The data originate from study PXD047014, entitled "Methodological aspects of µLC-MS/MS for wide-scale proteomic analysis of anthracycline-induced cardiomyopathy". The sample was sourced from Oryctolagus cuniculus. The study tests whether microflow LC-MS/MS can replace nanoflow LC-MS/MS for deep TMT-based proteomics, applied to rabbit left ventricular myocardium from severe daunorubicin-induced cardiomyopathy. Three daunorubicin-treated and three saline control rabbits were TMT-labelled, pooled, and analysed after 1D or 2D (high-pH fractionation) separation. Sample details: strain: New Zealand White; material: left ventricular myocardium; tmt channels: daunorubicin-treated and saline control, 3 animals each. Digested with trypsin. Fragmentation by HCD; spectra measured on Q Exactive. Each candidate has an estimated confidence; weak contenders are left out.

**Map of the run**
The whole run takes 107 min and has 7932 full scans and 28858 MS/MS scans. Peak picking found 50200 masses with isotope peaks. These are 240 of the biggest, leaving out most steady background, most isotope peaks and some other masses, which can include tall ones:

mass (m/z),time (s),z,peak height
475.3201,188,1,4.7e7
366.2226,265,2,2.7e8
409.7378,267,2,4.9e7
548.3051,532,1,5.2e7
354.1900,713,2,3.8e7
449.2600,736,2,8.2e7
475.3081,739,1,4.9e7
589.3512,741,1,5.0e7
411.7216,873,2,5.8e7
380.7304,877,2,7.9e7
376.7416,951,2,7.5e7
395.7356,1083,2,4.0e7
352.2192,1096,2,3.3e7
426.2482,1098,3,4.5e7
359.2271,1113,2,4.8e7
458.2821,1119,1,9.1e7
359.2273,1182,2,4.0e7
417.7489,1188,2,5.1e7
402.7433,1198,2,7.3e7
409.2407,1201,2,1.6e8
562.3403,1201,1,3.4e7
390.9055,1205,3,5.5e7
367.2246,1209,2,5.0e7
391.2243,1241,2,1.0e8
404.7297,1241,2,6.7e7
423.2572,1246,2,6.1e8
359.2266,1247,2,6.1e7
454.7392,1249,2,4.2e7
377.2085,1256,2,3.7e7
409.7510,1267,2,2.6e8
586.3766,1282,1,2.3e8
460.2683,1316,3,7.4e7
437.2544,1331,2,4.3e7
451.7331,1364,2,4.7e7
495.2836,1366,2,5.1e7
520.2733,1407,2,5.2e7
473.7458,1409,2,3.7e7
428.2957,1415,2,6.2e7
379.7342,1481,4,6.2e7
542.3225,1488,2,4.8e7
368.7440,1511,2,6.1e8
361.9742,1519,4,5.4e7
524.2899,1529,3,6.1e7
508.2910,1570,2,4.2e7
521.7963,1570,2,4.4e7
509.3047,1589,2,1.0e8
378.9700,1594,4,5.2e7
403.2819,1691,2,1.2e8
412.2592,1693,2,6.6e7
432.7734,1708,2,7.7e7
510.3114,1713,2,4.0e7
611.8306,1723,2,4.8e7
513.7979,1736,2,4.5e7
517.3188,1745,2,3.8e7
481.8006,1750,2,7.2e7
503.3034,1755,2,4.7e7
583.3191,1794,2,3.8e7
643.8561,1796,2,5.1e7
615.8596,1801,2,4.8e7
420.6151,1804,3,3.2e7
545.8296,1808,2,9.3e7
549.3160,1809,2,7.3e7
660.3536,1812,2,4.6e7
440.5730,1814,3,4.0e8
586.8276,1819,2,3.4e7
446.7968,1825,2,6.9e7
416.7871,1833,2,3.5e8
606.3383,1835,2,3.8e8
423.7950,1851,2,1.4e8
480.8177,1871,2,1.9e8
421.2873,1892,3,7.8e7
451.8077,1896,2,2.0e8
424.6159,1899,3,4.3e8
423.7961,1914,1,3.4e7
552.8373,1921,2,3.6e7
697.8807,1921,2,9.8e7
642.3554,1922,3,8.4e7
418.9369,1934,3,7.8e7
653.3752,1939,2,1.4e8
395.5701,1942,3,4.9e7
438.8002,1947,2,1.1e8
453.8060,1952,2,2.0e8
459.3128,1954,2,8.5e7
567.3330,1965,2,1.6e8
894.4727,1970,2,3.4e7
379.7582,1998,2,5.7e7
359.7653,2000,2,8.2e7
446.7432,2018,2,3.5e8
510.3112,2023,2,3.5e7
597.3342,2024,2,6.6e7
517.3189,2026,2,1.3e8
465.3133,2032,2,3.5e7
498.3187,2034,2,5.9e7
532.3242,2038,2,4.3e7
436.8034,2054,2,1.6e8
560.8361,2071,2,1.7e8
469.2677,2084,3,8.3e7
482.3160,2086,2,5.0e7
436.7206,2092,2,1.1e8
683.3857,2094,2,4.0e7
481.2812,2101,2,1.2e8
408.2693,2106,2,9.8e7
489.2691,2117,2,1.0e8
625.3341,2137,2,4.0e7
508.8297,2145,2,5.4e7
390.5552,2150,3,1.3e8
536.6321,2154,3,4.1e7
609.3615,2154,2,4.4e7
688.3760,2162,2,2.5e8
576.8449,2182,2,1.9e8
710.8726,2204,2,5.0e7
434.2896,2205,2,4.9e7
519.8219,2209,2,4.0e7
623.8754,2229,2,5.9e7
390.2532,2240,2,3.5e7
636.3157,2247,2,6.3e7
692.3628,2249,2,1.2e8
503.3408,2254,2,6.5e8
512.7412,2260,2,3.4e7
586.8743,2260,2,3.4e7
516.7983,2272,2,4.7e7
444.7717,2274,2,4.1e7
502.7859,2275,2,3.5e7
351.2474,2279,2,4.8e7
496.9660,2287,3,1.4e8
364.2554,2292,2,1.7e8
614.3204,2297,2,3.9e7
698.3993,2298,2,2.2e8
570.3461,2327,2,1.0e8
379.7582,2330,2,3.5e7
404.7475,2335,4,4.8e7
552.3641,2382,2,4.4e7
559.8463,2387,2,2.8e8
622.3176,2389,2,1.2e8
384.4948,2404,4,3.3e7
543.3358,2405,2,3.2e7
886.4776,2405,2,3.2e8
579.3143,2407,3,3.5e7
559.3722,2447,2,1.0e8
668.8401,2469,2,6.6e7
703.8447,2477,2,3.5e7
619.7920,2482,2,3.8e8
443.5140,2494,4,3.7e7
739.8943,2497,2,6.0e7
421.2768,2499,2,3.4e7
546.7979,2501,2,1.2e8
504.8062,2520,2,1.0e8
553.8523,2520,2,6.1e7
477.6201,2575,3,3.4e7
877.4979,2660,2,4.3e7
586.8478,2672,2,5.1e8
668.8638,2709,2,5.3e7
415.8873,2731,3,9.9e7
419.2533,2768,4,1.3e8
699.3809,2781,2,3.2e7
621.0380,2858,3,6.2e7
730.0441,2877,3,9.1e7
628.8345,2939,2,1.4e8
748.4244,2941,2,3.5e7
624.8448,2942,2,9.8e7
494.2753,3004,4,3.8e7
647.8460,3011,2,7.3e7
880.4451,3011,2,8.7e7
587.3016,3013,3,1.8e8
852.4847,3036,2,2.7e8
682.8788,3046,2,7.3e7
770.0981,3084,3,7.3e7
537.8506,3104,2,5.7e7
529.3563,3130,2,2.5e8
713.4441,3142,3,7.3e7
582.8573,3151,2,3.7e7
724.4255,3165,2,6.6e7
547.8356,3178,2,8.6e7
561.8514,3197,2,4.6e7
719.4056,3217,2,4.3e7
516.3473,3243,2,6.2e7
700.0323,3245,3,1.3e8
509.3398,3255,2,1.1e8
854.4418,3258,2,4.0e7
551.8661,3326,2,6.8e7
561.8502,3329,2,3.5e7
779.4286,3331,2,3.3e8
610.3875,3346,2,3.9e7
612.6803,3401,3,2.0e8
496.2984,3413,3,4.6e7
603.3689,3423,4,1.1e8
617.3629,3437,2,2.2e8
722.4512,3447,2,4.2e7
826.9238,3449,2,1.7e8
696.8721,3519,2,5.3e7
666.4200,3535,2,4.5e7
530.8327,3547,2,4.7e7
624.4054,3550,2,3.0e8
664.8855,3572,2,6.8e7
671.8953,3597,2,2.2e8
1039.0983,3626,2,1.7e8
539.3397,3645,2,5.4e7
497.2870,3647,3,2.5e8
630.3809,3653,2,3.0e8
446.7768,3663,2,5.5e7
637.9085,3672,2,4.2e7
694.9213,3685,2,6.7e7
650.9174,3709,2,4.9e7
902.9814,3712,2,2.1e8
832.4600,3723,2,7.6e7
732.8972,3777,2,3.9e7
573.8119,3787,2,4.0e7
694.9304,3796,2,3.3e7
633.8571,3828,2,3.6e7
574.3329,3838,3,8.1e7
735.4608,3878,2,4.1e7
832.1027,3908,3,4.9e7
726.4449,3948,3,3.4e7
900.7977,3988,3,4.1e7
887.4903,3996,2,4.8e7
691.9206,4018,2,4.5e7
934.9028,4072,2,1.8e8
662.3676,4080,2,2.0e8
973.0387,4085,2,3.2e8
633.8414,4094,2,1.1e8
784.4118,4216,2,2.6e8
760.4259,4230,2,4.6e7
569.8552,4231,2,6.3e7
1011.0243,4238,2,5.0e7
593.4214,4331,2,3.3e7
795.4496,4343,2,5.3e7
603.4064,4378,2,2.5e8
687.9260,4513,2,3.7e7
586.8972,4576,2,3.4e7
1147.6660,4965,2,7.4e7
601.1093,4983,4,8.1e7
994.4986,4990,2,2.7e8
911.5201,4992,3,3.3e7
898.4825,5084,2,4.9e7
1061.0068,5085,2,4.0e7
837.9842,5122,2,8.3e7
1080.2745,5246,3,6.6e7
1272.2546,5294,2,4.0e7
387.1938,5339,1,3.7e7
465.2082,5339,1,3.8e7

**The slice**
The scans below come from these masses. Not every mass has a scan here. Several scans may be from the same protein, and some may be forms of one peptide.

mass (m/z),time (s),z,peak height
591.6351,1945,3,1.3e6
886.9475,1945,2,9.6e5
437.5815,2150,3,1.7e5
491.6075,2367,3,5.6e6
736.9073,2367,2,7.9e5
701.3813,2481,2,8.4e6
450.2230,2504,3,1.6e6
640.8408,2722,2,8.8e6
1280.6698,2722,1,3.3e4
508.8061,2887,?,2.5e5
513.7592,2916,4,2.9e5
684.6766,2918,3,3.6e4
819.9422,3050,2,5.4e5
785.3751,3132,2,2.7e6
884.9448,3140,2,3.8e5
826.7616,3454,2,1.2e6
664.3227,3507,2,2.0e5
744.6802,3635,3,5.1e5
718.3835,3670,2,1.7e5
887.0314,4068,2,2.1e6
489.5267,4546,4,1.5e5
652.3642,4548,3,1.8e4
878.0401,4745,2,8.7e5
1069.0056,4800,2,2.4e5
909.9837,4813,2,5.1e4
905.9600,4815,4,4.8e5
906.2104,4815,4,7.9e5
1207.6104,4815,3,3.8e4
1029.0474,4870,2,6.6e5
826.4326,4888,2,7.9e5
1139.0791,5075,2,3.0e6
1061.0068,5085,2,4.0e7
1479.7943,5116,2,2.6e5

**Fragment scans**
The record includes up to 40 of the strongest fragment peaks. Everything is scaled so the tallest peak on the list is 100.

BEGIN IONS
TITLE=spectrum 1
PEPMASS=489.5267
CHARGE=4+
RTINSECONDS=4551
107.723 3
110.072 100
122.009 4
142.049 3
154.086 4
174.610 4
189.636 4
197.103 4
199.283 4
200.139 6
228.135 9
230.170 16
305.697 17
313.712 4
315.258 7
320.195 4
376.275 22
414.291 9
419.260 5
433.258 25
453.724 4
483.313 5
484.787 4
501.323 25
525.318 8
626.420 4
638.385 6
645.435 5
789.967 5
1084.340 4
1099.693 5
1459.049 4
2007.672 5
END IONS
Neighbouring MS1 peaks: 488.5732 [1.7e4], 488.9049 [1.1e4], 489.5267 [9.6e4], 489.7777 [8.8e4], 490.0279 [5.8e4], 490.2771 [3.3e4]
Match: [+229.1629]-LASHLNLAMC[+45.9877]HLK[+229.1629] - 99%
From: Peptidyl-prolyl cis-trans isomerase FKBP4 (FKBP4, P27124)
Matched peaks: imm. H 110.072 | int LN-CO 200.139 | int LN 228.135 | whole tag 230.170 | y3²⁺ 313.712 | a1 315.258 | y1 376.275 | b2 414.291 | b6²⁺ 433.258 | b3-H2O 483.313 | b3 501.323 | b8²⁺ 525.318 | y3 626.420 | b4 638.385

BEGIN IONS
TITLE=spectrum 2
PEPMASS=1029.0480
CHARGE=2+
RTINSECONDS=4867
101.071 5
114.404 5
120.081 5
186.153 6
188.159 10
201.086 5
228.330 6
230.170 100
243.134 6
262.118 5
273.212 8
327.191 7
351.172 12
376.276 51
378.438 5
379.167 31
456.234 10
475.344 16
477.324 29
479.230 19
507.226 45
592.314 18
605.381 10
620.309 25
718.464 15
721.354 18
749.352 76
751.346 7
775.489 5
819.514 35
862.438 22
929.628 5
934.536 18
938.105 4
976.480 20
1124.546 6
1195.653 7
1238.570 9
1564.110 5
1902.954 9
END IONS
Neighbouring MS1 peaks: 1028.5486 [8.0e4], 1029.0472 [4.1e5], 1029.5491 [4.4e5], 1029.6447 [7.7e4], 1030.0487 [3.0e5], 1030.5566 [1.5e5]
Match: [+229.1629]-C[+45.9877]QLEINFN[+0.9840]TLQTK[+229.1629] - 99%
From: F-actin cross-linking protein (ACTN2, G1TEM1)
Matched peaks: imm. Q 101.071 | imm. F 120.081 | whole tag 230.170 | int LE 243.134 | int NF 262.118 | a1 351.172 | y1 376.276 | b1 379.167 | y2 477.324 | a2 479.230 | b2 507.226 | a3 592.314 | y3 605.381 | b3 620.309 | y4 718.464 | a4 721.354 | b4 749.352 | y5 819.514 | b5 862.438 | y6 934.536 | b6 976.480 | y8 1195.653 | b8 1238.570

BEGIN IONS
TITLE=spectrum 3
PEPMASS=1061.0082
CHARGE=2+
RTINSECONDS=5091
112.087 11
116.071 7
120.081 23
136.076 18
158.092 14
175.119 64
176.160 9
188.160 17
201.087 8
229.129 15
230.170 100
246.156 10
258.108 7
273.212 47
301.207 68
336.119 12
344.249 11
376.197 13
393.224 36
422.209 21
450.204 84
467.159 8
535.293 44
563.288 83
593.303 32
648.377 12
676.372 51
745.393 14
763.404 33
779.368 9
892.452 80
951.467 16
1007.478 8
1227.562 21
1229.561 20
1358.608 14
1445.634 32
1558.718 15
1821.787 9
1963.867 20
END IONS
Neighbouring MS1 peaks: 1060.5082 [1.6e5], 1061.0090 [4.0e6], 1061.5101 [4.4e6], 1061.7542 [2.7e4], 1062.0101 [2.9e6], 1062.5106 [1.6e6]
Match: [+229.1629]-AC[+45.9877]LISMGYDLGEAEFAR - 99%
From: F-actin cross-linking protein (ACTN2, G1TEM1)
Matched peaks: imm. R-NH3 112.087 | imm. F 120.081 | imm. Y 136.076 | y1-NH3 158.092 | y1 175.119 | int EA 201.087 | y2-NH3 229.129 | whole tag 230.170 | y2 246.156 | int GEA 258.108 | a1 273.212 | b1 301.207 | int GYD 336.119 | y3-NH3 376.197 | y3 393.224 | a2 422.209 | b2 450.204 | int MGYD 467.159 | a3 535.293 | b3 563.288 | y5 593.303 | a4 648.377 | b4 676.372 | b5-H2O 745.393 | b5 763.404 | y7 779.368 | y8 892.452 | b7 951.467 | y9 1007.478 | y11 1227.562 | b9 1229.561 | y12 1358.608 | y13 1445.634 | y14 1558.718

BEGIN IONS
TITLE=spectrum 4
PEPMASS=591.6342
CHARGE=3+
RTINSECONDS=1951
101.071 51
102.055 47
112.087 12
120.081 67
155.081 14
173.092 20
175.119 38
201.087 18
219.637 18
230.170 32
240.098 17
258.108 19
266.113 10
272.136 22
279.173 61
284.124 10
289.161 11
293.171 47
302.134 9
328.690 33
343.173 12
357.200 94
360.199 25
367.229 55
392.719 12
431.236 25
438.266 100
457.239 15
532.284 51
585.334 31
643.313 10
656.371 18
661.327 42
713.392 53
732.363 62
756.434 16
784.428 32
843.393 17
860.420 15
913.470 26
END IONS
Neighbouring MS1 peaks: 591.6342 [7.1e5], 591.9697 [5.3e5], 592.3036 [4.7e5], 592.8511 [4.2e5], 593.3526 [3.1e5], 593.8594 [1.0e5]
Match: [+229.1629]-HAFAGAEQAETAANR - 99%
From: F-actin cross-linking protein (ACTN2, G1TEM1)
Matched peaks: imm. Q 101.071 | imm. E 102.055 | imm. R-NH3 112.087 | imm. F 120.081 | int TA-H2O 155.081 | int TA 173.092 | y1 175.119 | int AE 201.087 | b2²⁺ 219.637 | whole tag 230.170 | int EQ-H2O 240.098 | int EQ 258.108 | y2-NH3 272.136 | int AET-H2O 284.124 | y2 289.161 | b3²⁺ 293.171 | int AET 302.134 | b4²⁺ 328.690 | y3-NH3 343.173 | b5²⁺ 357.200 | y3 360.199 | b1 367.229 | b6²⁺ 392.719 | y4 431.236 | b2 438.266 | b7²⁺ 457.239 | y5 532.284 | b3 585.334 | y6-H2O 643.313 | b4 656.371 | y6 661.327 | b5 713.392 | y7 732.363 | a6 756.434 | b6 784.428 | y8-NH3 843.393 | y8 860.420 | b7 913.470

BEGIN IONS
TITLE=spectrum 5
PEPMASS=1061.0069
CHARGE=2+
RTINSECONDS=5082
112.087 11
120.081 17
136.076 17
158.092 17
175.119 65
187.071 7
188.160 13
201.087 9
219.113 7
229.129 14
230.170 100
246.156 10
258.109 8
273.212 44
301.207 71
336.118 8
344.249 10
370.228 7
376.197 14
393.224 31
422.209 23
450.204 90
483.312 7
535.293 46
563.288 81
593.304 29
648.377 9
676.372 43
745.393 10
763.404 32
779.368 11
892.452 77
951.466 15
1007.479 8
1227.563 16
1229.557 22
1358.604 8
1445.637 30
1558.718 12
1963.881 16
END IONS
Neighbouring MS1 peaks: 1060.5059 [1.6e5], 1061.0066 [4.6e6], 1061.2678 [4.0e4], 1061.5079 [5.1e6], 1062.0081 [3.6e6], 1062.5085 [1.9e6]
Same precursor as scan 3 and at about the same time. Recurring here: scan 3's y5, y7, y8, y9, y11, y12, y13 and y14.
Match: [+229.1629]-AC[+45.9877]LISMGYDLGEAEFAR - 99%
From: F-actin cross-linking protein (ACTN2, G1TEM1)
Matched peaks: imm. R-NH3 112.087 | imm. F 120.081 | imm. Y 136.076 | y1-NH3 158.092 | y1 175.119 | int GE 187.071 | int EA 201.087 | int FA 219.113 | y2-NH3 229.129 | whole tag 230.170 | y2 246.156 | int GEA 258.109 | a1 273.212 | b1 301.207 | int GYD 336.118 | y3-NH3 376.197 | y3 393.224 | a2 422.209 | b2 450.204 | a3 535.293 | b3 563.288 | y5 593.304 | a4 648.377 | b4 676.372 | b5-H2O 745.393 | b5 763.404 | y7 779.368 | y8 892.452 | b7 951.466 | y9 1007.479 | y11 1227.563 | b9 1229.557 | y12 1358.604 | y13 1445.637 | y14 1558.718

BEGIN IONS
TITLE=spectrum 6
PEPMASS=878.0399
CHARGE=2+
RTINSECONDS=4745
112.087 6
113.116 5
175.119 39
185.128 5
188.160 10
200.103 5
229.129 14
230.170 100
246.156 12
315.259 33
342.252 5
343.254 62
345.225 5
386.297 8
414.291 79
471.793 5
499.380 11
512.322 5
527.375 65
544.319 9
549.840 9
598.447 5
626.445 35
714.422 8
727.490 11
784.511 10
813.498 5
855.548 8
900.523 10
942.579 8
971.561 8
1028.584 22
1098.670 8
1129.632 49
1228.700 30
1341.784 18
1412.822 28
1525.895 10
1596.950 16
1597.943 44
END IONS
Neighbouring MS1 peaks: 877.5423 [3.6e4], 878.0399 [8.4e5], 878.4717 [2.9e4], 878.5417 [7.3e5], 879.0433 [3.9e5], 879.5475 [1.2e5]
Match: [+229.1629]-LALVTGASVGIGAAVAR - 99%
From: Dehydrogenase/reductase SDR family member 11 (DHRS11, A0A2Z6DUF7)
Matched peaks: imm. R-NH3 112.087 | y1 175.119 | int AL 185.128 | int GAA 200.103 | y2-NH3 229.129 | whole tag 230.170 | y2 246.156 | a1 315.259 | b1 343.254 | y3 345.225 | a2 386.297 | b2 414.291 | a3 499.380 | b3 527.375 | y6 544.319 | a4 598.447 | b4 626.445 | y8 714.422 | b5 727.490 | b6 784.511 | y9 813.498 | b7 855.548 | y10 900.523 | b8 942.579 | y11 971.561 | y12 1028.584 | b10 1098.670 | y13 1129.632 | y14 1228.700 | y15 1341.784 | y16 1412.822

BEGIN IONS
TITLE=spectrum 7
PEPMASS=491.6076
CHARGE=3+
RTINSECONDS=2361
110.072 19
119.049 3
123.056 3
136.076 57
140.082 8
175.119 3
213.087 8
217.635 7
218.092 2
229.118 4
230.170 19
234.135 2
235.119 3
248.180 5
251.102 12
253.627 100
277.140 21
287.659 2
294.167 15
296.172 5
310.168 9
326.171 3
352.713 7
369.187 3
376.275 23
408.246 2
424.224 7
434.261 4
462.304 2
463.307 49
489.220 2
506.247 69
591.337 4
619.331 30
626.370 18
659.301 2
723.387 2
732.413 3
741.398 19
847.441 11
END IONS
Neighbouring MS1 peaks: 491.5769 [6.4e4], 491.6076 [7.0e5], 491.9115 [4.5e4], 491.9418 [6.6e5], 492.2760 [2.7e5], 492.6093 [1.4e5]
Match: HRPDLIDYSK[+229.1629] - 99%
From: F-actin cross-linking protein (ACTN2, G1TEM1)
Matched peaks: imm. H 110.072 | imm. Y 136.076 | int PD 213.087 | int DL 229.118 | whole tag 230.170 | int YS 251.102 | b4²⁺ 253.627 | b2-NH3 277.140 | b2 294.167 | b5²⁺ 310.168 | int PDL 326.171 | int RPD 369.187 | y1 376.275 | b7²⁺ 424.224 | y2 463.307 | b4-NH3 489.220 | b4 506.247 | a5 591.337 | b5 619.331 | y3 626.370 | y4-H2O 723.387 | b6 732.413 | y4 741.398 | b7 847.441

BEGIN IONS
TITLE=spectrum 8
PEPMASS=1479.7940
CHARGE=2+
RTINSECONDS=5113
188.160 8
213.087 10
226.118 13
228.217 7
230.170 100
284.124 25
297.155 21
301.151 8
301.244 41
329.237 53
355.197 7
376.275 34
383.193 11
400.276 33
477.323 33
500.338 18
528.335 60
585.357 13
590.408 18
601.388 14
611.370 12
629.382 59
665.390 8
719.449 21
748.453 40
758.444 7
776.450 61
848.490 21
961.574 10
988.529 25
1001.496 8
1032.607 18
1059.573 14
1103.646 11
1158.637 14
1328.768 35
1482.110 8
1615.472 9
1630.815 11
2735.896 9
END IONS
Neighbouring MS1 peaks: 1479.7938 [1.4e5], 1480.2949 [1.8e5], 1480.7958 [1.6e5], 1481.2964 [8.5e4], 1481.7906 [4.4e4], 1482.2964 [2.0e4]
Match: [+229.1629]-VAQTFPDAVIDEDPQAALEELTK[+229.1629] - 99%
From: Protein SGT1 homolog (ELF1, A0A5F9CKU2)
Matched peaks: int PD 213.087 | int PQ 226.118 | whole tag 230.170 | int PDA 284.124 | int PQA 297.155 | int AQT 301.151 | a1 301.244 | b1 329.237 | y1 376.275 | int PDAV 383.193 | b2 400.276 | y2 477.323 | a3 500.338 | b3 528.335 | y3 590.408 | a4 601.388 | b4-H2O 611.370 | b4 629.382 | y4 719.449 | a5 748.453 | b5-H2O 758.444 | b5 776.450 | y5 848.490 | y6 961.574 | b7 988.529 | y7 1032.607 | b8 1059.573 | y8 1103.646 | b9 1158.637 | y10 1328.768 | b13 1630.815

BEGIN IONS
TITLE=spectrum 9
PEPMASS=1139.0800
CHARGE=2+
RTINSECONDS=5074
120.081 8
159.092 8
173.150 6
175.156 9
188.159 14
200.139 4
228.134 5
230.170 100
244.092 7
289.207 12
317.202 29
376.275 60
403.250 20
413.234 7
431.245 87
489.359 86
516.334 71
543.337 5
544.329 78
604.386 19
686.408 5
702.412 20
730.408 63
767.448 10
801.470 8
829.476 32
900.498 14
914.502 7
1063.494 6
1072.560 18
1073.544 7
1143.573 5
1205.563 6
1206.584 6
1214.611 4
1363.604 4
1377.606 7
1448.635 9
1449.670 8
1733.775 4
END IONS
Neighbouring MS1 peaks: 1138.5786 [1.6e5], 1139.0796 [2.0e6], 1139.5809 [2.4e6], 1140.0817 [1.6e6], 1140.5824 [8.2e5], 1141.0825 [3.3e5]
Match: [+229.1629]-SNIWVAGDAAC[+45.9877]FYDIK[+229.1629] - 99%
From: Apoptosis-inducing factor 1, mitochondrial (AIFM1, G1SIM3)
Matched peaks: imm. F 120.081 | imm. W 159.092 | int NI-CO 200.139 | int NI 228.134 | whole tag 230.170 | int AGD 244.092 | a1 289.207 | b1 317.202 | y1 376.275 | a2 403.250 | b2-H2O 413.234 | b2 431.245 | y2 489.359 | a3 516.334 | b3 544.329 | y3 604.386 | a4 702.412 | b4 730.408 | y4 767.448 | b5 829.476 | b8 1072.560

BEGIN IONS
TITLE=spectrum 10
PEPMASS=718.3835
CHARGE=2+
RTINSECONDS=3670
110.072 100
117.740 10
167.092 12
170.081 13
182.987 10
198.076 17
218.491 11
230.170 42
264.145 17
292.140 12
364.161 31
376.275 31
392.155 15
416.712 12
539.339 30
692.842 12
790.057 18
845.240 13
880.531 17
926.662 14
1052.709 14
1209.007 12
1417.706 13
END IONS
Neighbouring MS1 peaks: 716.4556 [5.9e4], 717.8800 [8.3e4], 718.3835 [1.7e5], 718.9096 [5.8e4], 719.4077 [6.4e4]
Match: no peptide assigned

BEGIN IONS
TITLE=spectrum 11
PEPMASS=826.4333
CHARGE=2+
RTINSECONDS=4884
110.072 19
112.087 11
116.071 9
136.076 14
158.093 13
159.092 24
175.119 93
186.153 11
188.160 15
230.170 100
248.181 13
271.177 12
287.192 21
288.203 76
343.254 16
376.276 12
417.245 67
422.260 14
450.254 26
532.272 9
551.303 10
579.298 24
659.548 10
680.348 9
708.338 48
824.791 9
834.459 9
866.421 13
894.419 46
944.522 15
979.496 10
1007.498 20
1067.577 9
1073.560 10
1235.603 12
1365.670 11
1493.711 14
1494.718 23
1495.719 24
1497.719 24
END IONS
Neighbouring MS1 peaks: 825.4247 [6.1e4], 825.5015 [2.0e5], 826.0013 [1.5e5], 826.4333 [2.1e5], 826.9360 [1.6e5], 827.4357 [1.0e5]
Match: [+229.1629]-GYEEWLLN[+0.9840]EIR - 99%
From: F-actin cross-linking protein (ACTN2, G1TEM1)
Matched peaks: imm. R-NH3 112.087 | imm. Y 136.076 | y1-NH3 158.093 | imm. W 159.092 | y1 175.119 | whole tag 230.170 | y2-NH3 271.177 | b1 287.192 | y2 288.203 | y3 417.245 | a2 422.260 | b2 450.254 | y4 532.272 | a3 551.303 | b3 579.298 | a4 680.348 | b4 708.338 | a5 866.421 | b5 894.419 | y7 944.522 | b6 1007.498 | y8 1073.560 | b8 1235.603 | y10 1365.670

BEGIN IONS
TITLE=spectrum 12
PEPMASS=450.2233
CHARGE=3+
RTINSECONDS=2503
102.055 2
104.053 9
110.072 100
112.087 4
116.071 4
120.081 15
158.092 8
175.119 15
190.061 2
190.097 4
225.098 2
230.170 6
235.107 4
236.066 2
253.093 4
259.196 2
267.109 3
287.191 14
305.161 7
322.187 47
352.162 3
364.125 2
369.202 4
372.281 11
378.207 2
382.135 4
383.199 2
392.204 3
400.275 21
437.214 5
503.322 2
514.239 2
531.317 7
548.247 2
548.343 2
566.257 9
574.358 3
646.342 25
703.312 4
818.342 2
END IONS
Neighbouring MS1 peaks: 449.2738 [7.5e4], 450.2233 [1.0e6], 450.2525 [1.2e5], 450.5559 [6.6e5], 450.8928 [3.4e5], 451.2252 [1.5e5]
Match: [+229.1629]-GLMDHEDFR - 99%
From: F-actin cross-linking protein (ACTN2, G1TEM1)
Matched peaks: imm. E 102.055 | imm. M 104.053 | imm. H 110.072 | imm. R-NH3 112.087 | imm. F 120.081 | y1-NH3 158.092 | y1 175.119 | int DH-CO 225.098 | whole tag 230.170 | int DH 253.093 | a1 259.196 | int HE 267.109 | b1 287.191 | y2-NH3 305.161 | y2 322.187 | y5²⁺ 352.162 | int DHE-H2O 364.125 | a2 372.281 | int DHE 382.135 | b5-H2O²⁺ 383.199 | b5²⁺ 392.204 | b2 400.275 | y3 437.214 | a3 503.322 | b7²⁺ 514.239 | b3 531.317 | y4-H2O 548.247 | y4 566.257 | b4 646.342 | y5 703.312 | y6 818.342

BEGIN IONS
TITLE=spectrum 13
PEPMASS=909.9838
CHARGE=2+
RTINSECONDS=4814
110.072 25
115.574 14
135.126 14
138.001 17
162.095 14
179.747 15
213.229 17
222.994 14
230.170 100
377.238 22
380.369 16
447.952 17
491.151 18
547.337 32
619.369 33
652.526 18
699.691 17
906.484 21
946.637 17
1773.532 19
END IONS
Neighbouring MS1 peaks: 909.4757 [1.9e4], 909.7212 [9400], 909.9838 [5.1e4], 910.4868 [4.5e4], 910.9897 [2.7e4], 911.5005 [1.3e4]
Match: [+229.1629]-FIEYMPFDGNK[+229.1629] - 90%
From: Molybdenum cofactor synthesis 1 (MOCS1, G1SRG7)
Matched peaks: whole tag 230.170 | b1 377.238 | y3 547.337 | b3 619.369 | y6 906.484

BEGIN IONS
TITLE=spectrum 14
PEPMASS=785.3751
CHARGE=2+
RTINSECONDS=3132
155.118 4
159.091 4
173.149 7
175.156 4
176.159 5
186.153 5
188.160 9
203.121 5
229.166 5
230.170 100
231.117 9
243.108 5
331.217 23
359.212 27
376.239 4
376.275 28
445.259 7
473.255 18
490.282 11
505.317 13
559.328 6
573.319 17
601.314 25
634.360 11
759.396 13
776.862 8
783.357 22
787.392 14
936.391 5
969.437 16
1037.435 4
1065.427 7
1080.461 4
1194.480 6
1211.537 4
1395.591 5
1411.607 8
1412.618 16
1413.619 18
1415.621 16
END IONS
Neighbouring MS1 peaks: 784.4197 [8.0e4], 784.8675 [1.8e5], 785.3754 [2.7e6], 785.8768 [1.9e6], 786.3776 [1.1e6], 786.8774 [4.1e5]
Match: [+229.1629]-ENQWC[+45.9877]EEK[+229.1629] - 99%
From: S-phase kinase-associated protein 1 (SKP1, G1TTU6)
Matched peaks: imm. W 159.091 | whole tag 230.170 | int NQ 243.108 | a1 331.217 | b1 359.212 | y1 376.275 | a2 445.259 | b2 473.255 | y2 505.317 | a3 573.319 | b3 601.314 | y3 634.360 | a4 759.396 | precursor-NH3²⁺ 776.862 | y4 783.357 | b4 787.392 | b5 936.391 | y5 969.437 | a6 1037.435 | b6 1065.427 | y6-NH3 1080.461 | b7 1194.480 | y7 1211.537

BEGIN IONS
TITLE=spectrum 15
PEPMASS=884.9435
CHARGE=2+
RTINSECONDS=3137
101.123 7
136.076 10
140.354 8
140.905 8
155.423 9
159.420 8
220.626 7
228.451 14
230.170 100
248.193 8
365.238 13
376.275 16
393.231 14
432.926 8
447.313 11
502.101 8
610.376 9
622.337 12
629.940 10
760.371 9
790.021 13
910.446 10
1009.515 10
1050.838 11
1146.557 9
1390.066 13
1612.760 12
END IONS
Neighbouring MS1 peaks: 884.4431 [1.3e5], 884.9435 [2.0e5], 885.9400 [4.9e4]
Match: [+229.1629]-YTQSNSVC[+45.9877]YAK[+229.1629] with an M+1 precursor - 99%
From: Bifunctional purine biosynthesis protein ATIC (ATIC, U3KMZ3)
Matched peaks: imm. Y 136.076 | whole tag 230.170 | a1 365.238 | y1 376.275 | b1 393.231 | y2 447.313 | y3 610.376 | b3 622.337 | b6 910.446 | b7 1009.515 | y8 1146.557

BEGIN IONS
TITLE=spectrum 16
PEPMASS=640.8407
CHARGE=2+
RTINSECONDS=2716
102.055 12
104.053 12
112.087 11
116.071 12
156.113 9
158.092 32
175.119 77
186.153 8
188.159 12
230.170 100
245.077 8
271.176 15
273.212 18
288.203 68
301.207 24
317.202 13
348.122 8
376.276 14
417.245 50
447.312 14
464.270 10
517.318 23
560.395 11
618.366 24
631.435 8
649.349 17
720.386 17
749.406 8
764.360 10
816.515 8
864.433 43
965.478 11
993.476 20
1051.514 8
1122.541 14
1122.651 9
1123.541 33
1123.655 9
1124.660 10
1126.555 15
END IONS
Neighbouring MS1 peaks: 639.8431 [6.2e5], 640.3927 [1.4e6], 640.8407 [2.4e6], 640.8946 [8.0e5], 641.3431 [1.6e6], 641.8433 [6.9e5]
Match: [+229.1629]-STVTMDELR - 99%
From: F-actin cross-linking protein (ACTN2, G1TEM1)
Matched peaks: imm. E 102.055 | imm. M 104.053 | imm. R-NH3 112.087 | y1-NH3 158.092 | y1 175.119 | whole tag 230.170 | int DE 245.077 | y2-NH3 271.176 | y2 288.203 | b1 317.202 | int TMD 348.122 | y3 417.245 | b3 517.318 | b4 618.366 | b5 749.406 | y6 764.360 | b6 864.433 | a7 965.478 | b7 993.476

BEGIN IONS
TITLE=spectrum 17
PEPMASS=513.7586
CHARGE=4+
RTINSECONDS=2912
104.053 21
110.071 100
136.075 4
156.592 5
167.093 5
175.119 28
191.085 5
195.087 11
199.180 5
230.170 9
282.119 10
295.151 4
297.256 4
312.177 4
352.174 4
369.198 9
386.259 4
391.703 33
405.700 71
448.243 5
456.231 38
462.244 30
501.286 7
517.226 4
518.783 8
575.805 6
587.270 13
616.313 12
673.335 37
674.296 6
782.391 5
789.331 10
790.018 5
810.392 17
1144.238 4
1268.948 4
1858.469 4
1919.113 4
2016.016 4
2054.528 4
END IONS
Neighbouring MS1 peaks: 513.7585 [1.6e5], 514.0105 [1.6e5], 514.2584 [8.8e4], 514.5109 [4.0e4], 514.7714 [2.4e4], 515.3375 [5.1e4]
Match: [+229.1629]-GVDDGHIININ[+0.9840]SMSGHR - 90%
From: Dehydrogenase/reductase SDR family member 11 (DHRS11, A0A2Z6DUF7)
Matched peaks: imm. M 104.053 | imm. H 110.071 | y2²⁺ 156.592 | int GH-CO 167.093 | y1 175.119 | int GH 195.087 | whole tag 230.170 | int SGH 282.119 | y2-NH3 295.151 | y2 312.177 | y3-NH3 352.174 | y3 369.198 | b2 386.259 | b6²⁺ 405.700 | y4 456.231 | b7²⁺ 462.244 | b3 501.286 | b8²⁺ 518.783 | b9²⁺ 575.805 | y5 587.270 | b4 616.313 | b5 673.335 | y6 674.296 | y7 789.331 | b6 810.392

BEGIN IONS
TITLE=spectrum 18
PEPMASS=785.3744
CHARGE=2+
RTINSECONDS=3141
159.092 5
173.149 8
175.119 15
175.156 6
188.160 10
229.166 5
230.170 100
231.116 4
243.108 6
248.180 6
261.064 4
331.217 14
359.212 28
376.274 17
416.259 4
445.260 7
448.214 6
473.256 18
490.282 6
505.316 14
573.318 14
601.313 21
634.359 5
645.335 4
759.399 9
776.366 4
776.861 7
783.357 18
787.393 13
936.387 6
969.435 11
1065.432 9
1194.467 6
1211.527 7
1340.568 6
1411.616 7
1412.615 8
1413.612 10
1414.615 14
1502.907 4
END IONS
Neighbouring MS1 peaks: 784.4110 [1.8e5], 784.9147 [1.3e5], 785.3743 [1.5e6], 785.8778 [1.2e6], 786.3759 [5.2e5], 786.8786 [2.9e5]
Same precursor as scan 14 and at about the same time. The peaks in common include scan 14's b6, b7, y1, y2, y3, y4, y5 and y7.
Match: [+229.1629]-ENQWC[+45.9877]EEK[+229.1629] - 99%
From: S-phase kinase-associated protein 1 (SKP1, G1TTU6)
Matched peaks: imm. W 159.092 | whole tag 230.170 | int NQ 243.108 | a1 331.217 | b1 359.212 | y1 376.274 | a2 445.260 | b2 473.256 | y2 505.316 | a3 573.318 | b3 601.313 | y3 634.359 | a4 759.399 | precursor-H2O²⁺ 776.366 | precursor-NH3²⁺ 776.861 | y4 783.357 | b4 787.393 | b5 936.387 | y5 969.435 | b6 1065.432 | b7 1194.467 | y7 1211.527

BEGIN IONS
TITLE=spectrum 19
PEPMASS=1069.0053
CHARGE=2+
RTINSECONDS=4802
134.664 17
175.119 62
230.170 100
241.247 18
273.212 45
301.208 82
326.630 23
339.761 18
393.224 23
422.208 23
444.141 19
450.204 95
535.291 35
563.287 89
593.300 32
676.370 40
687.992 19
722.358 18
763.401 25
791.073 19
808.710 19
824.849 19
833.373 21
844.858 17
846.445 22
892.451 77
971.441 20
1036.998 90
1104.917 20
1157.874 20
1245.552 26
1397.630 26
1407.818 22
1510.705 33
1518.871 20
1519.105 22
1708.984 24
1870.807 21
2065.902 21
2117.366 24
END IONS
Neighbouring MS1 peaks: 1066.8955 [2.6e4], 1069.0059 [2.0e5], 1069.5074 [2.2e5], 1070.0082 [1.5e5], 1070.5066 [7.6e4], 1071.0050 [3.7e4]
Relative to scan 3, the neutral mass is about 15.99 Da heavier. The peaks in common include scan 3's b2, b3, b4, b5, y1, y3, y5 and y8. Shifted by that mass: that scan's b9 to 1245.552.
Match: [+229.1629]-AC[+45.9877]LISM[+15.9949]GYDLGEAEFAR - 99%
From: F-actin cross-linking protein (ACTN2, G1TEM1)
Matched peaks: y1 175.119 | whole tag 230.170 | a1 273.212 | b1 301.208 | y3 393.224 | a2 422.208 | b2 450.204 | a3 535.291 | b3 563.287 | y5 593.300 | b4 676.370 | b5 763.401 | b6-CH4SO 846.445 | y8 892.451 | precursor-CH4SO²⁺ 1036.998 | b9 1245.552 | y13-CH4SO 1397.630

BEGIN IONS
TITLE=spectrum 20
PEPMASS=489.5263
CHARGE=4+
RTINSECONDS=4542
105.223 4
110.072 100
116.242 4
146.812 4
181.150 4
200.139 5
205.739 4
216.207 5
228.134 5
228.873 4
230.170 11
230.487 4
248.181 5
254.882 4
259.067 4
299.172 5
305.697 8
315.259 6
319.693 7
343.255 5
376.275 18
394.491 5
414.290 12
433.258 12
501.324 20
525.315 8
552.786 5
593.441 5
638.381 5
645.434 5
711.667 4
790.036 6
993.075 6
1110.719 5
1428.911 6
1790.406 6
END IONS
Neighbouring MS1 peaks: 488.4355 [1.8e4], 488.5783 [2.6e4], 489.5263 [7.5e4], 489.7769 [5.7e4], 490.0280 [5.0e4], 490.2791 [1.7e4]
Same precursor as scan 1 and at about the same time. The peaks in common include that scan's b2, b3, b4, b6²⁺, b8²⁺ and y1.
Match: [+229.1629]-LASHLNLAMC[+45.9877]HLK[+229.1629] - 99%
From: Peptidyl-prolyl cis-trans isomerase FKBP4 (FKBP4, P27124)
Matched peaks: imm. H 110.072 | int LN-CO 200.139 | int LN 228.134 | whole tag 230.170 | int NLA 299.172 | a1 315.259 | b4²⁺ 319.693 | b1 343.255 | y1 376.275 | b2 414.290 | b6²⁺ 433.258 | b3 501.324 | b8²⁺ 525.315 | b4 638.381

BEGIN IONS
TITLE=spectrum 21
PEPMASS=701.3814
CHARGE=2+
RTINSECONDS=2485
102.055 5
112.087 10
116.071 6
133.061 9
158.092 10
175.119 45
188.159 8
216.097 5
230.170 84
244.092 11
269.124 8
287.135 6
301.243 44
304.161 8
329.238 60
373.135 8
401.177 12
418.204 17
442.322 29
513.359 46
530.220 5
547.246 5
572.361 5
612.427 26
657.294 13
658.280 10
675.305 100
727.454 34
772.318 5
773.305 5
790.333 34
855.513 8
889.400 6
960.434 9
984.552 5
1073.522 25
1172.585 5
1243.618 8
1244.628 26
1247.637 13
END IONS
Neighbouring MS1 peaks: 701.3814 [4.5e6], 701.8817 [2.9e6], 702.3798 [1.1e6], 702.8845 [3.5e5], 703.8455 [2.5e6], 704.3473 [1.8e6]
Match: [+229.1629]-VLAVN[+0.9840]QENER - 99%
From: F-actin cross-linking protein (ACTN2, G1TEM1)
Matched peaks: imm. E 102.055 | imm. R-NH3 112.087 | y1-NH3 158.092 | y1 175.119 | int N[+0.9840]Q-CO 216.097 | whole tag 230.170 | int N[+0.9840]Q 244.092 | y2-NH3 287.135 | a1 301.243 | y2 304.161 | b1 329.238 | int N[+0.9840]QE 373.135 | y3-NH3 401.177 | y3 418.204 | b2 442.322 | b3 513.359 | y4-NH3 530.220 | y4 547.246 | b4 612.427 | y5-H2O 657.294 | y5-NH3 658.280 | y5 675.305 | b5 727.454 | y6-H2O 772.318 | y6-NH3 773.305 | y6 790.333 | b6 855.513 | y7 889.400 | y8 960.434 | b7 984.552 | y9 1073.522

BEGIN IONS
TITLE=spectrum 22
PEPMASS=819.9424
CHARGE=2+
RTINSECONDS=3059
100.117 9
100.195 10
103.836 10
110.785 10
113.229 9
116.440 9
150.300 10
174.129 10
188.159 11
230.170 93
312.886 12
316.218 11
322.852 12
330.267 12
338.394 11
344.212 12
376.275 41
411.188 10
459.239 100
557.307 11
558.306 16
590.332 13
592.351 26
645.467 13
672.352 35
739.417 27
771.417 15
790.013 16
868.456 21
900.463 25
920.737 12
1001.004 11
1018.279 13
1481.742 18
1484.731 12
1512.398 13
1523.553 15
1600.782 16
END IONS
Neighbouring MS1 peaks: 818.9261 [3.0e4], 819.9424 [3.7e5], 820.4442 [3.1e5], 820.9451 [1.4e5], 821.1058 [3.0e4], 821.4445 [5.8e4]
Match: [+229.1629]-NDVNVEFSEK[+229.1629] - 99%
From: Protein SGT1 homolog (ELF1, A0A5F9CKU2)
Matched peaks: whole tag 230.170 | a1 316.218 | b1 344.212 | y1 376.275 | b2 459.239 | b3 558.306 | y3 592.351 | b4 672.352 | y4 739.417 | b5 771.417 | y5 868.456 | b6 900.463

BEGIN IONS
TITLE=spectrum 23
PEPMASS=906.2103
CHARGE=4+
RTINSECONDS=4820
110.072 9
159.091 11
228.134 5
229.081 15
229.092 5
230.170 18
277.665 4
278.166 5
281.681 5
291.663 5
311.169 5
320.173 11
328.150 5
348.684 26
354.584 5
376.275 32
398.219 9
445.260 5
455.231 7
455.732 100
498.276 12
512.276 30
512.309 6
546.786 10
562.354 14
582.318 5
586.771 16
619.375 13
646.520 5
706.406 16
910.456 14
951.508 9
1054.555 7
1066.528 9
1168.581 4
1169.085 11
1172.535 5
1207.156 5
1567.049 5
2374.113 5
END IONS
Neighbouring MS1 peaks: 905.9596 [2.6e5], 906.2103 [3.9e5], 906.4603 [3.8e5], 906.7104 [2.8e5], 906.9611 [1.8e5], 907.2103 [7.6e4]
Match: [+229.1629]-SQHGGVDIC[+45.9877]INNAGFARPDTLLDGSTSGWK[+229.1629] with an M+1 precursor - 90%; else [+229.1629]-SQHGGVDIC[+45.9877]INN[+0.9840]AGFARPDTLLDGSTSGWK[+229.1629] - 5%
Deamidation and a 13C precursor both add about 1 Da.
From: Dehydrogenase/reductase SDR family member 11 (DHRS11, A0A2Z6DUF7)
Matched peaks (top candidate): imm. H 110.072 | imm. W 159.091 | int IN 228.134 | int NN 229.092 | whole tag 230.170 | y2²⁺ 281.681 | b3²⁺ 291.663 | b4-H2O²⁺ 311.169 | b4²⁺ 320.173 | b5²⁺ 348.684 | y1 376.275 | b6²⁺ 398.219 | b2 445.260 | b7²⁺ 455.732 | b8²⁺ 512.276 | y2 562.354 | b3 582.318 | b9²⁺ 586.771 | y3 619.375 | y4 706.406 | b7 910.456 | y7 951.508 | y18²⁺ 1054.555 | y8 1066.528 | b9 1172.535

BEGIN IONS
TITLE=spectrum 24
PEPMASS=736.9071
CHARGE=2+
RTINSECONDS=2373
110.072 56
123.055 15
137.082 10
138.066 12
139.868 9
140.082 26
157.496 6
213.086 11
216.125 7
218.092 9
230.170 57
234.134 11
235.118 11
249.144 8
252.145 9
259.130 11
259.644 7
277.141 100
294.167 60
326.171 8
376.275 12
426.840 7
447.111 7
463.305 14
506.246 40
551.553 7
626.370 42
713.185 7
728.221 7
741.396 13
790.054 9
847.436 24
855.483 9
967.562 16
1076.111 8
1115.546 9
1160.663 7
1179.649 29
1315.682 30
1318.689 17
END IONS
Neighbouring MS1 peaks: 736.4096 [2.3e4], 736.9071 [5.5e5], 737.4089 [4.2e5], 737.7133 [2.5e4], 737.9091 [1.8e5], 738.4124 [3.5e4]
Same neutral mass as scan 7, in a different charge state and at about the same time. Shared peaks include that scan's b2, b4, b7, y1, y2, y3 and y4.
Match: HRPDLIDYSK[+229.1629] - 99%
From: F-actin cross-linking protein (ACTN2, G1TEM1)
Matched peaks: imm. H 110.072 | int PD 213.086 | whole tag 230.170 | b2-NH3 277.141 | b2 294.167 | int PDL 326.171 | y1 376.275 | y2 463.305 | b4 506.246 | y3 626.370 | y4 741.396 | b7 847.436 | y6 967.562 | y8 1179.649

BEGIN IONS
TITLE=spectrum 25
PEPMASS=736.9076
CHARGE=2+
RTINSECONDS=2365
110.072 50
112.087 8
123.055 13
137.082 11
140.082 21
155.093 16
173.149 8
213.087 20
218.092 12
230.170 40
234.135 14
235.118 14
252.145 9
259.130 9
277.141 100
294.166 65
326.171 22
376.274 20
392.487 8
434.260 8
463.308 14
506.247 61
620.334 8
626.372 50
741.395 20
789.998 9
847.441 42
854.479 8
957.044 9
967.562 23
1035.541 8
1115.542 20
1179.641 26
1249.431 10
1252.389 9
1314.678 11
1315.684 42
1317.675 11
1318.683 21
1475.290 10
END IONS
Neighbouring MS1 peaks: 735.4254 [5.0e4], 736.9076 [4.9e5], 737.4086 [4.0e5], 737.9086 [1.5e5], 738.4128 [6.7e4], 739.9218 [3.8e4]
Same neutral mass as scan 7, in a different charge state and at about the same time. Recurring here: that scan's b2, b4, b7, y1, y2, y3 and y4.
Match: HRPDLIDYSK[+229.1629] - 99%
From: F-actin cross-linking protein (ACTN2, G1TEM1)
Matched peaks: imm. H 110.072 | imm. R-NH3 112.087 | int PD 213.087 | whole tag 230.170 | b2-NH3 277.141 | b2 294.166 | int PDL 326.171 | y1 376.274 | y2 463.308 | b4 506.247 | y3 626.372 | y4 741.395 | b7 847.441 | y5 854.479 | y6 967.562 | y8 1179.641

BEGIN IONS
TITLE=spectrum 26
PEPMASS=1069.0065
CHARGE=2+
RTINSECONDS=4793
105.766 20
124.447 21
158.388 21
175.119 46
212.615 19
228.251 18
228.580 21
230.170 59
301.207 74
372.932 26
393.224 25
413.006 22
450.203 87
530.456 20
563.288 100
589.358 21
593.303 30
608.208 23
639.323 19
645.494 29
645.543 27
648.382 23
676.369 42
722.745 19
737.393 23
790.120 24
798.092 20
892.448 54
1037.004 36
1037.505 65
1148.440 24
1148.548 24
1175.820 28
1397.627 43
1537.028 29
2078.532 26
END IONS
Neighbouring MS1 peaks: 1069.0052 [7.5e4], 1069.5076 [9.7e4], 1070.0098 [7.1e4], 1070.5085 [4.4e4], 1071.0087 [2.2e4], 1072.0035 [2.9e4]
The same precursor as scan 19 and at about the same time. The peaks in common include scan 19's b1, b2, b3, b4, y1, y3, y5 and y8.
Match: [+229.1629]-AC[+45.9877]LISM[+15.9949]GYDLGEAEFAR - 99%
From: F-actin cross-linking protein (ACTN2, G1TEM1)
Matched peaks: y1 175.119 | whole tag 230.170 | b1 301.207 | y3 393.224 | b2 450.203 | b3 563.288 | y5 593.303 | b4 676.369 | y8 892.448 | precursor-CH4SO²⁺ 1037.004 | precursor-CH4SO²⁺ iso1 1037.505 | y13-CH4SO 1397.627

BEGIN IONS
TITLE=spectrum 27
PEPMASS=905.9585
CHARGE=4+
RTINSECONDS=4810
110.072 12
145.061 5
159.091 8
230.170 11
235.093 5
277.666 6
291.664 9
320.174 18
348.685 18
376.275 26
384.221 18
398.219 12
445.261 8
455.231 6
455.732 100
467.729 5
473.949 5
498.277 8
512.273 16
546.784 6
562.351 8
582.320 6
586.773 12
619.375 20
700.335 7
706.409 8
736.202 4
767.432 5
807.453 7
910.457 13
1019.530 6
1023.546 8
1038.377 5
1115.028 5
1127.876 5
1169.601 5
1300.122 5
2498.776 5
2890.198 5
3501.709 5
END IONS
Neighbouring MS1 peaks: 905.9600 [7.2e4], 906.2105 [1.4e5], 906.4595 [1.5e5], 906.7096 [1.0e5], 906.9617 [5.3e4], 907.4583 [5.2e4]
Match: [+229.1629]-SQHGGVDIC[+45.9877]INNAGFARPDTLLDGSTSGWK[+229.1629] - 90%
From: Dehydrogenase/reductase SDR family member 11 (DHRS11, A0A2Z6DUF7)
Matched peaks: imm. H 110.072 | int GS 145.061 | imm. W 159.091 | whole tag 230.170 | b3²⁺ 291.664 | b4²⁺ 320.174 | b5²⁺ 348.685 | y1 376.275 | b6²⁺ 398.219 | b2 445.261 | b7²⁺ 455.732 | b8²⁺ 512.273 | y2 562.351 | b3 582.320 | b9²⁺ 586.773 | y3 619.375 | b11²⁺ 700.335 | y4 706.409 | y5 807.453 | b7 910.457 | b8 1023.546

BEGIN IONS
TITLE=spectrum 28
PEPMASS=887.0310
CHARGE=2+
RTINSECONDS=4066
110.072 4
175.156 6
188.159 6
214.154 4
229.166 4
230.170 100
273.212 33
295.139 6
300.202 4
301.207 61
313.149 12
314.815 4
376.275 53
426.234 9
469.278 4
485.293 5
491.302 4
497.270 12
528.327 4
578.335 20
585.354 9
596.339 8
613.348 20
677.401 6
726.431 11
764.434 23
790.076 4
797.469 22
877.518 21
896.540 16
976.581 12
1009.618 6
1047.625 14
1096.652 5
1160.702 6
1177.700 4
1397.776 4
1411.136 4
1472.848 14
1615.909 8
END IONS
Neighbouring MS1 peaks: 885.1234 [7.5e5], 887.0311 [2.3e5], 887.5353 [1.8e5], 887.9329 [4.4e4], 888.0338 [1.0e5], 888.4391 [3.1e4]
Match: [+229.1629]-APSQLAVLSVSDK[+229.1629] - 99%
From: Bifunctional purine biosynthesis protein ATIC (ATIC, U3KMZ3)
Matched peaks: whole tag 230.170 | a1 273.212 | int PSQ-H2O 295.139 | b1 301.207 | int PSQ 313.149 | y1 376.275 | int PSQL 426.234 | b3 485.293 | y2 491.302 | int PSQLA 497.270 | y3 578.335 | a4 585.354 | int PSQLAV 596.339 | b4 613.348 | y4 677.401 | b5 726.431 | y5 764.434 | b6 797.469 | y6 877.518 | b7 896.540 | y7 976.581 | b8 1009.618 | y8 1047.625 | b9 1096.652 | y9 1160.702 | b10-H2O 1177.700 | b12 1397.776 | y12 1472.848

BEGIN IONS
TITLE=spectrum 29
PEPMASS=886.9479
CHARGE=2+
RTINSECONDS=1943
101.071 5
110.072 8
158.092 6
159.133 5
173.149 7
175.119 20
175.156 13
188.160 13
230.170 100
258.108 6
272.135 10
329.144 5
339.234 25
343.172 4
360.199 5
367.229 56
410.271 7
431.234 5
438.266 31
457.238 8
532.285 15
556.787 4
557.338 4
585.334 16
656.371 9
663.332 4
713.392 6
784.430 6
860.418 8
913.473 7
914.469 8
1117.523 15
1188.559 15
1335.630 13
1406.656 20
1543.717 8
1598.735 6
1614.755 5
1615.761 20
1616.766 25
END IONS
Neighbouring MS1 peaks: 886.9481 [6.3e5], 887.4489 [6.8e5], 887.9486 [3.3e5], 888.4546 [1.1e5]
The same neutral mass as scan 4, in a different charge state and at about the same time. The peaks in common include scan 4's b6, b7, b7²⁺, y1, y3, y4, y5 and y8.
Match: [+229.1629]-HAFAGAEQAETAANR - 99%
From: F-actin cross-linking protein (ACTN2, G1TEM1)
Matched peaks: imm. Q 101.071 | imm. H 110.072 | y1-NH3 158.092 | y1 175.119 | whole tag 230.170 | int EQ 258.108 | y2-NH3 272.135 | int AEQ 329.144 | a1 339.234 | y3-NH3 343.172 | y3 360.199 | b1 367.229 | a2 410.271 | y4 431.234 | b2 438.266 | b7²⁺ 457.238 | y5 532.285 | b9²⁺ 556.787 | a3 557.338 | b3 585.334 | b4 656.371 | b5 713.392 | b6 784.430 | y8 860.418 | b7 913.473 | y11 1117.523 | y12 1188.559 | y13 1335.630 | y14 1406.656

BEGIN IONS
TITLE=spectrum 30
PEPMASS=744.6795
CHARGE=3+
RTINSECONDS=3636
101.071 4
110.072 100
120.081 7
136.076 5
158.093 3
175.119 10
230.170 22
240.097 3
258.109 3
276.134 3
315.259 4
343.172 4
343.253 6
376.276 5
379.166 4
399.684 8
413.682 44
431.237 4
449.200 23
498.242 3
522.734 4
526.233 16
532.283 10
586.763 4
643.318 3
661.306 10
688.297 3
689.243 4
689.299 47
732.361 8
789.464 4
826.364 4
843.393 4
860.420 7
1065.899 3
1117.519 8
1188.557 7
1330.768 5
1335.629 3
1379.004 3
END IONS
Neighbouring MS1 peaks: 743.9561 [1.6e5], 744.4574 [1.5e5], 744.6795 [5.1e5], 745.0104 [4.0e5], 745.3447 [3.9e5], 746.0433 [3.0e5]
Compared with scan 29, the neutral mass is about 459.14 Da heavier. Shared peaks include that scan's y1, y4, y5, y8, y11, y12 and y13.
Match: [+229.1629]-C[+45.9877]FYHAFAGAEQAETAANR - 99%
From: F-actin cross-linking protein (ACTN2, G1TEM1)
Matched peaks: imm. Q 101.071 | imm. H 110.072 | imm. F 120.081 | imm. Y 136.076 | y1-NH3 158.093 | y1 175.119 | whole tag 230.170 | int EQ-H2O 240.097 | int EQ 258.109 | int FAG 276.134 | y3-NH3 343.172 | b1 379.166 | b4²⁺ 413.682 | y4 431.237 | b5²⁺ 449.200 | a2 498.242 | b6²⁺ 522.734 | b2 526.233 | y5 532.283 | b8²⁺ 586.763 | y6-H2O 643.318 | a3 661.306 | b3 689.299 | y7 732.361 | y8-NH3 843.393 | y8 860.420 | y11 1117.519 | y12 1188.557 | y13 1335.629

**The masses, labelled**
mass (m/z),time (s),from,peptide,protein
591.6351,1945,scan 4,[+229.1629]-HAFAGAEQAETAANR,ACTN2
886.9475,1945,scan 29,[+229.1629]-HAFAGAEQAETAANR,ACTN2
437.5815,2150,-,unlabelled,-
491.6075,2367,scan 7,HRPDLIDYSK[+229.1629],ACTN2
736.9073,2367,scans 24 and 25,HRPDLIDYSK[+229.1629],ACTN2
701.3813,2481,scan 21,[+229.1629]-VLAVN[+0.9840]QENER,ACTN2
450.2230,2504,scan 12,[+229.1629]-GLMDHEDFR,ACTN2
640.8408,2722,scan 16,[+229.1629]-STVTMDELR,ACTN2
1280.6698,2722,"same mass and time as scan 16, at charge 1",[+229.1629]-STVTMDELR,ACTN2
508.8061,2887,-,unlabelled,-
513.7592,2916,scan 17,[+229.1629]-GVDDGHIININ[+0.9840]SMSGHR,DHRS11
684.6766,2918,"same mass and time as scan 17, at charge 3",[+229.1629]-GVDDGHIININ[+0.9840]SMSGHR,DHRS11
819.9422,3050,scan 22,[+229.1629]-NDVNVEFSEK[+229.1629],ELF1
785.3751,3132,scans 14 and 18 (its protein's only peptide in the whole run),[+229.1629]-ENQWC[+45.9877]EEK[+229.1629],SKP1 (rests on one peptide)
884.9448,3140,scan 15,[+229.1629]-YTQSNSVC[+45.9877]YAK[+229.1629] with an M+1 precursor,ATIC
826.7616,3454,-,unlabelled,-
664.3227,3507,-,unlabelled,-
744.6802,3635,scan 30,[+229.1629]-C[+45.9877]FYHAFAGAEQAETAANR,ACTN2
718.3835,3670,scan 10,unlabelled,-
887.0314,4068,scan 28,[+229.1629]-APSQLAVLSVSDK[+229.1629],ATIC
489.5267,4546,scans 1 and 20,[+229.1629]-LASHLNLAMC[+45.9877]HLK[+229.1629],FKBP4
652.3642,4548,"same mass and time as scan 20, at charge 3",[+229.1629]-LASHLNLAMC[+45.9877]HLK[+229.1629],FKBP4
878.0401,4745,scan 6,[+229.1629]-LALVTGASVGIGAAVAR,DHRS11
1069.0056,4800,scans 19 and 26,[+229.1629]-AC[+45.9877]LISM[+15.9949]GYDLGEAEFAR,ACTN2
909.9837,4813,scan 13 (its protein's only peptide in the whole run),[+229.1629]-FIEYMPFDGNK[+229.1629],MOCS1 (rests on one peptide)
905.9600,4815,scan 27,[+229.1629]-SQHGGVDIC[+45.9877]INNAGFARPDTLLDGSTSGWK[+229.1629],DHRS11
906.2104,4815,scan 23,[+229.1629]-SQHGGVDIC[+45.9877]INNAGFARPDTLLDGSTSGWK[+229.1629] with an M+1 precursor,DHRS11
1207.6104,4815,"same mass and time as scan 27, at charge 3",[+229.1629]-SQHGGVDIC[+45.9877]INNAGFARPDTLLDGSTSGWK[+229.1629],DHRS11
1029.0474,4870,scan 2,[+229.1629]-C[+45.9877]QLEINFN[+0.9840]TLQTK[+229.1629],ACTN2
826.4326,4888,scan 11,[+229.1629]-GYEEWLLN[+0.9840]EIR,ACTN2
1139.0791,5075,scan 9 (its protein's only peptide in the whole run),[+229.1629]-SNIWVAGDAAC[+45.9877]FYDIK[+229.1629],AIFM1 (rests on one peptide)
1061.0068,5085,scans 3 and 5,[+229.1629]-AC[+45.9877]LISMGYDLGEAEFAR,ACTN2
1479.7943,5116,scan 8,[+229.1629]-VAQTFPDAVIDEDPQAALEELTK[+229.1629],ELF1

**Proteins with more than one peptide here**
- Scans 2, 3, 4, 5, 7, 11, 12, 16, 19, 21, 24, 25, 26, 29 and 30: 9 peptides of F-actin cross-linking protein (ACTN2, G1TEM1). These scans cover residues 193-202, 251-268, 272-281, 339-351, 383-393, 599-607 and 770-795 of its 893 residues.
- Scans 6, 17, 23 and 27: 3 peptides of Dehydrogenase/reductase SDR family member 11 (DHRS11, A0A2Z6DUF7). These scans cover residues 13-29, 86-115 and 140-156 of its 260 residues.
- Scans 8 and 22: 2 peptides of Protein SGT1 homolog (ELF1, A0A5F9CKU2). These scans cover residues 14-36 and 166-175 of its 324 residues.
- Scans 15 and 28: 2 peptides of Bifunctional purine biosynthesis protein ATIC (ATIC, U3KMZ3). These scans cover residues 2-14 and 450-460 of its 615 residues.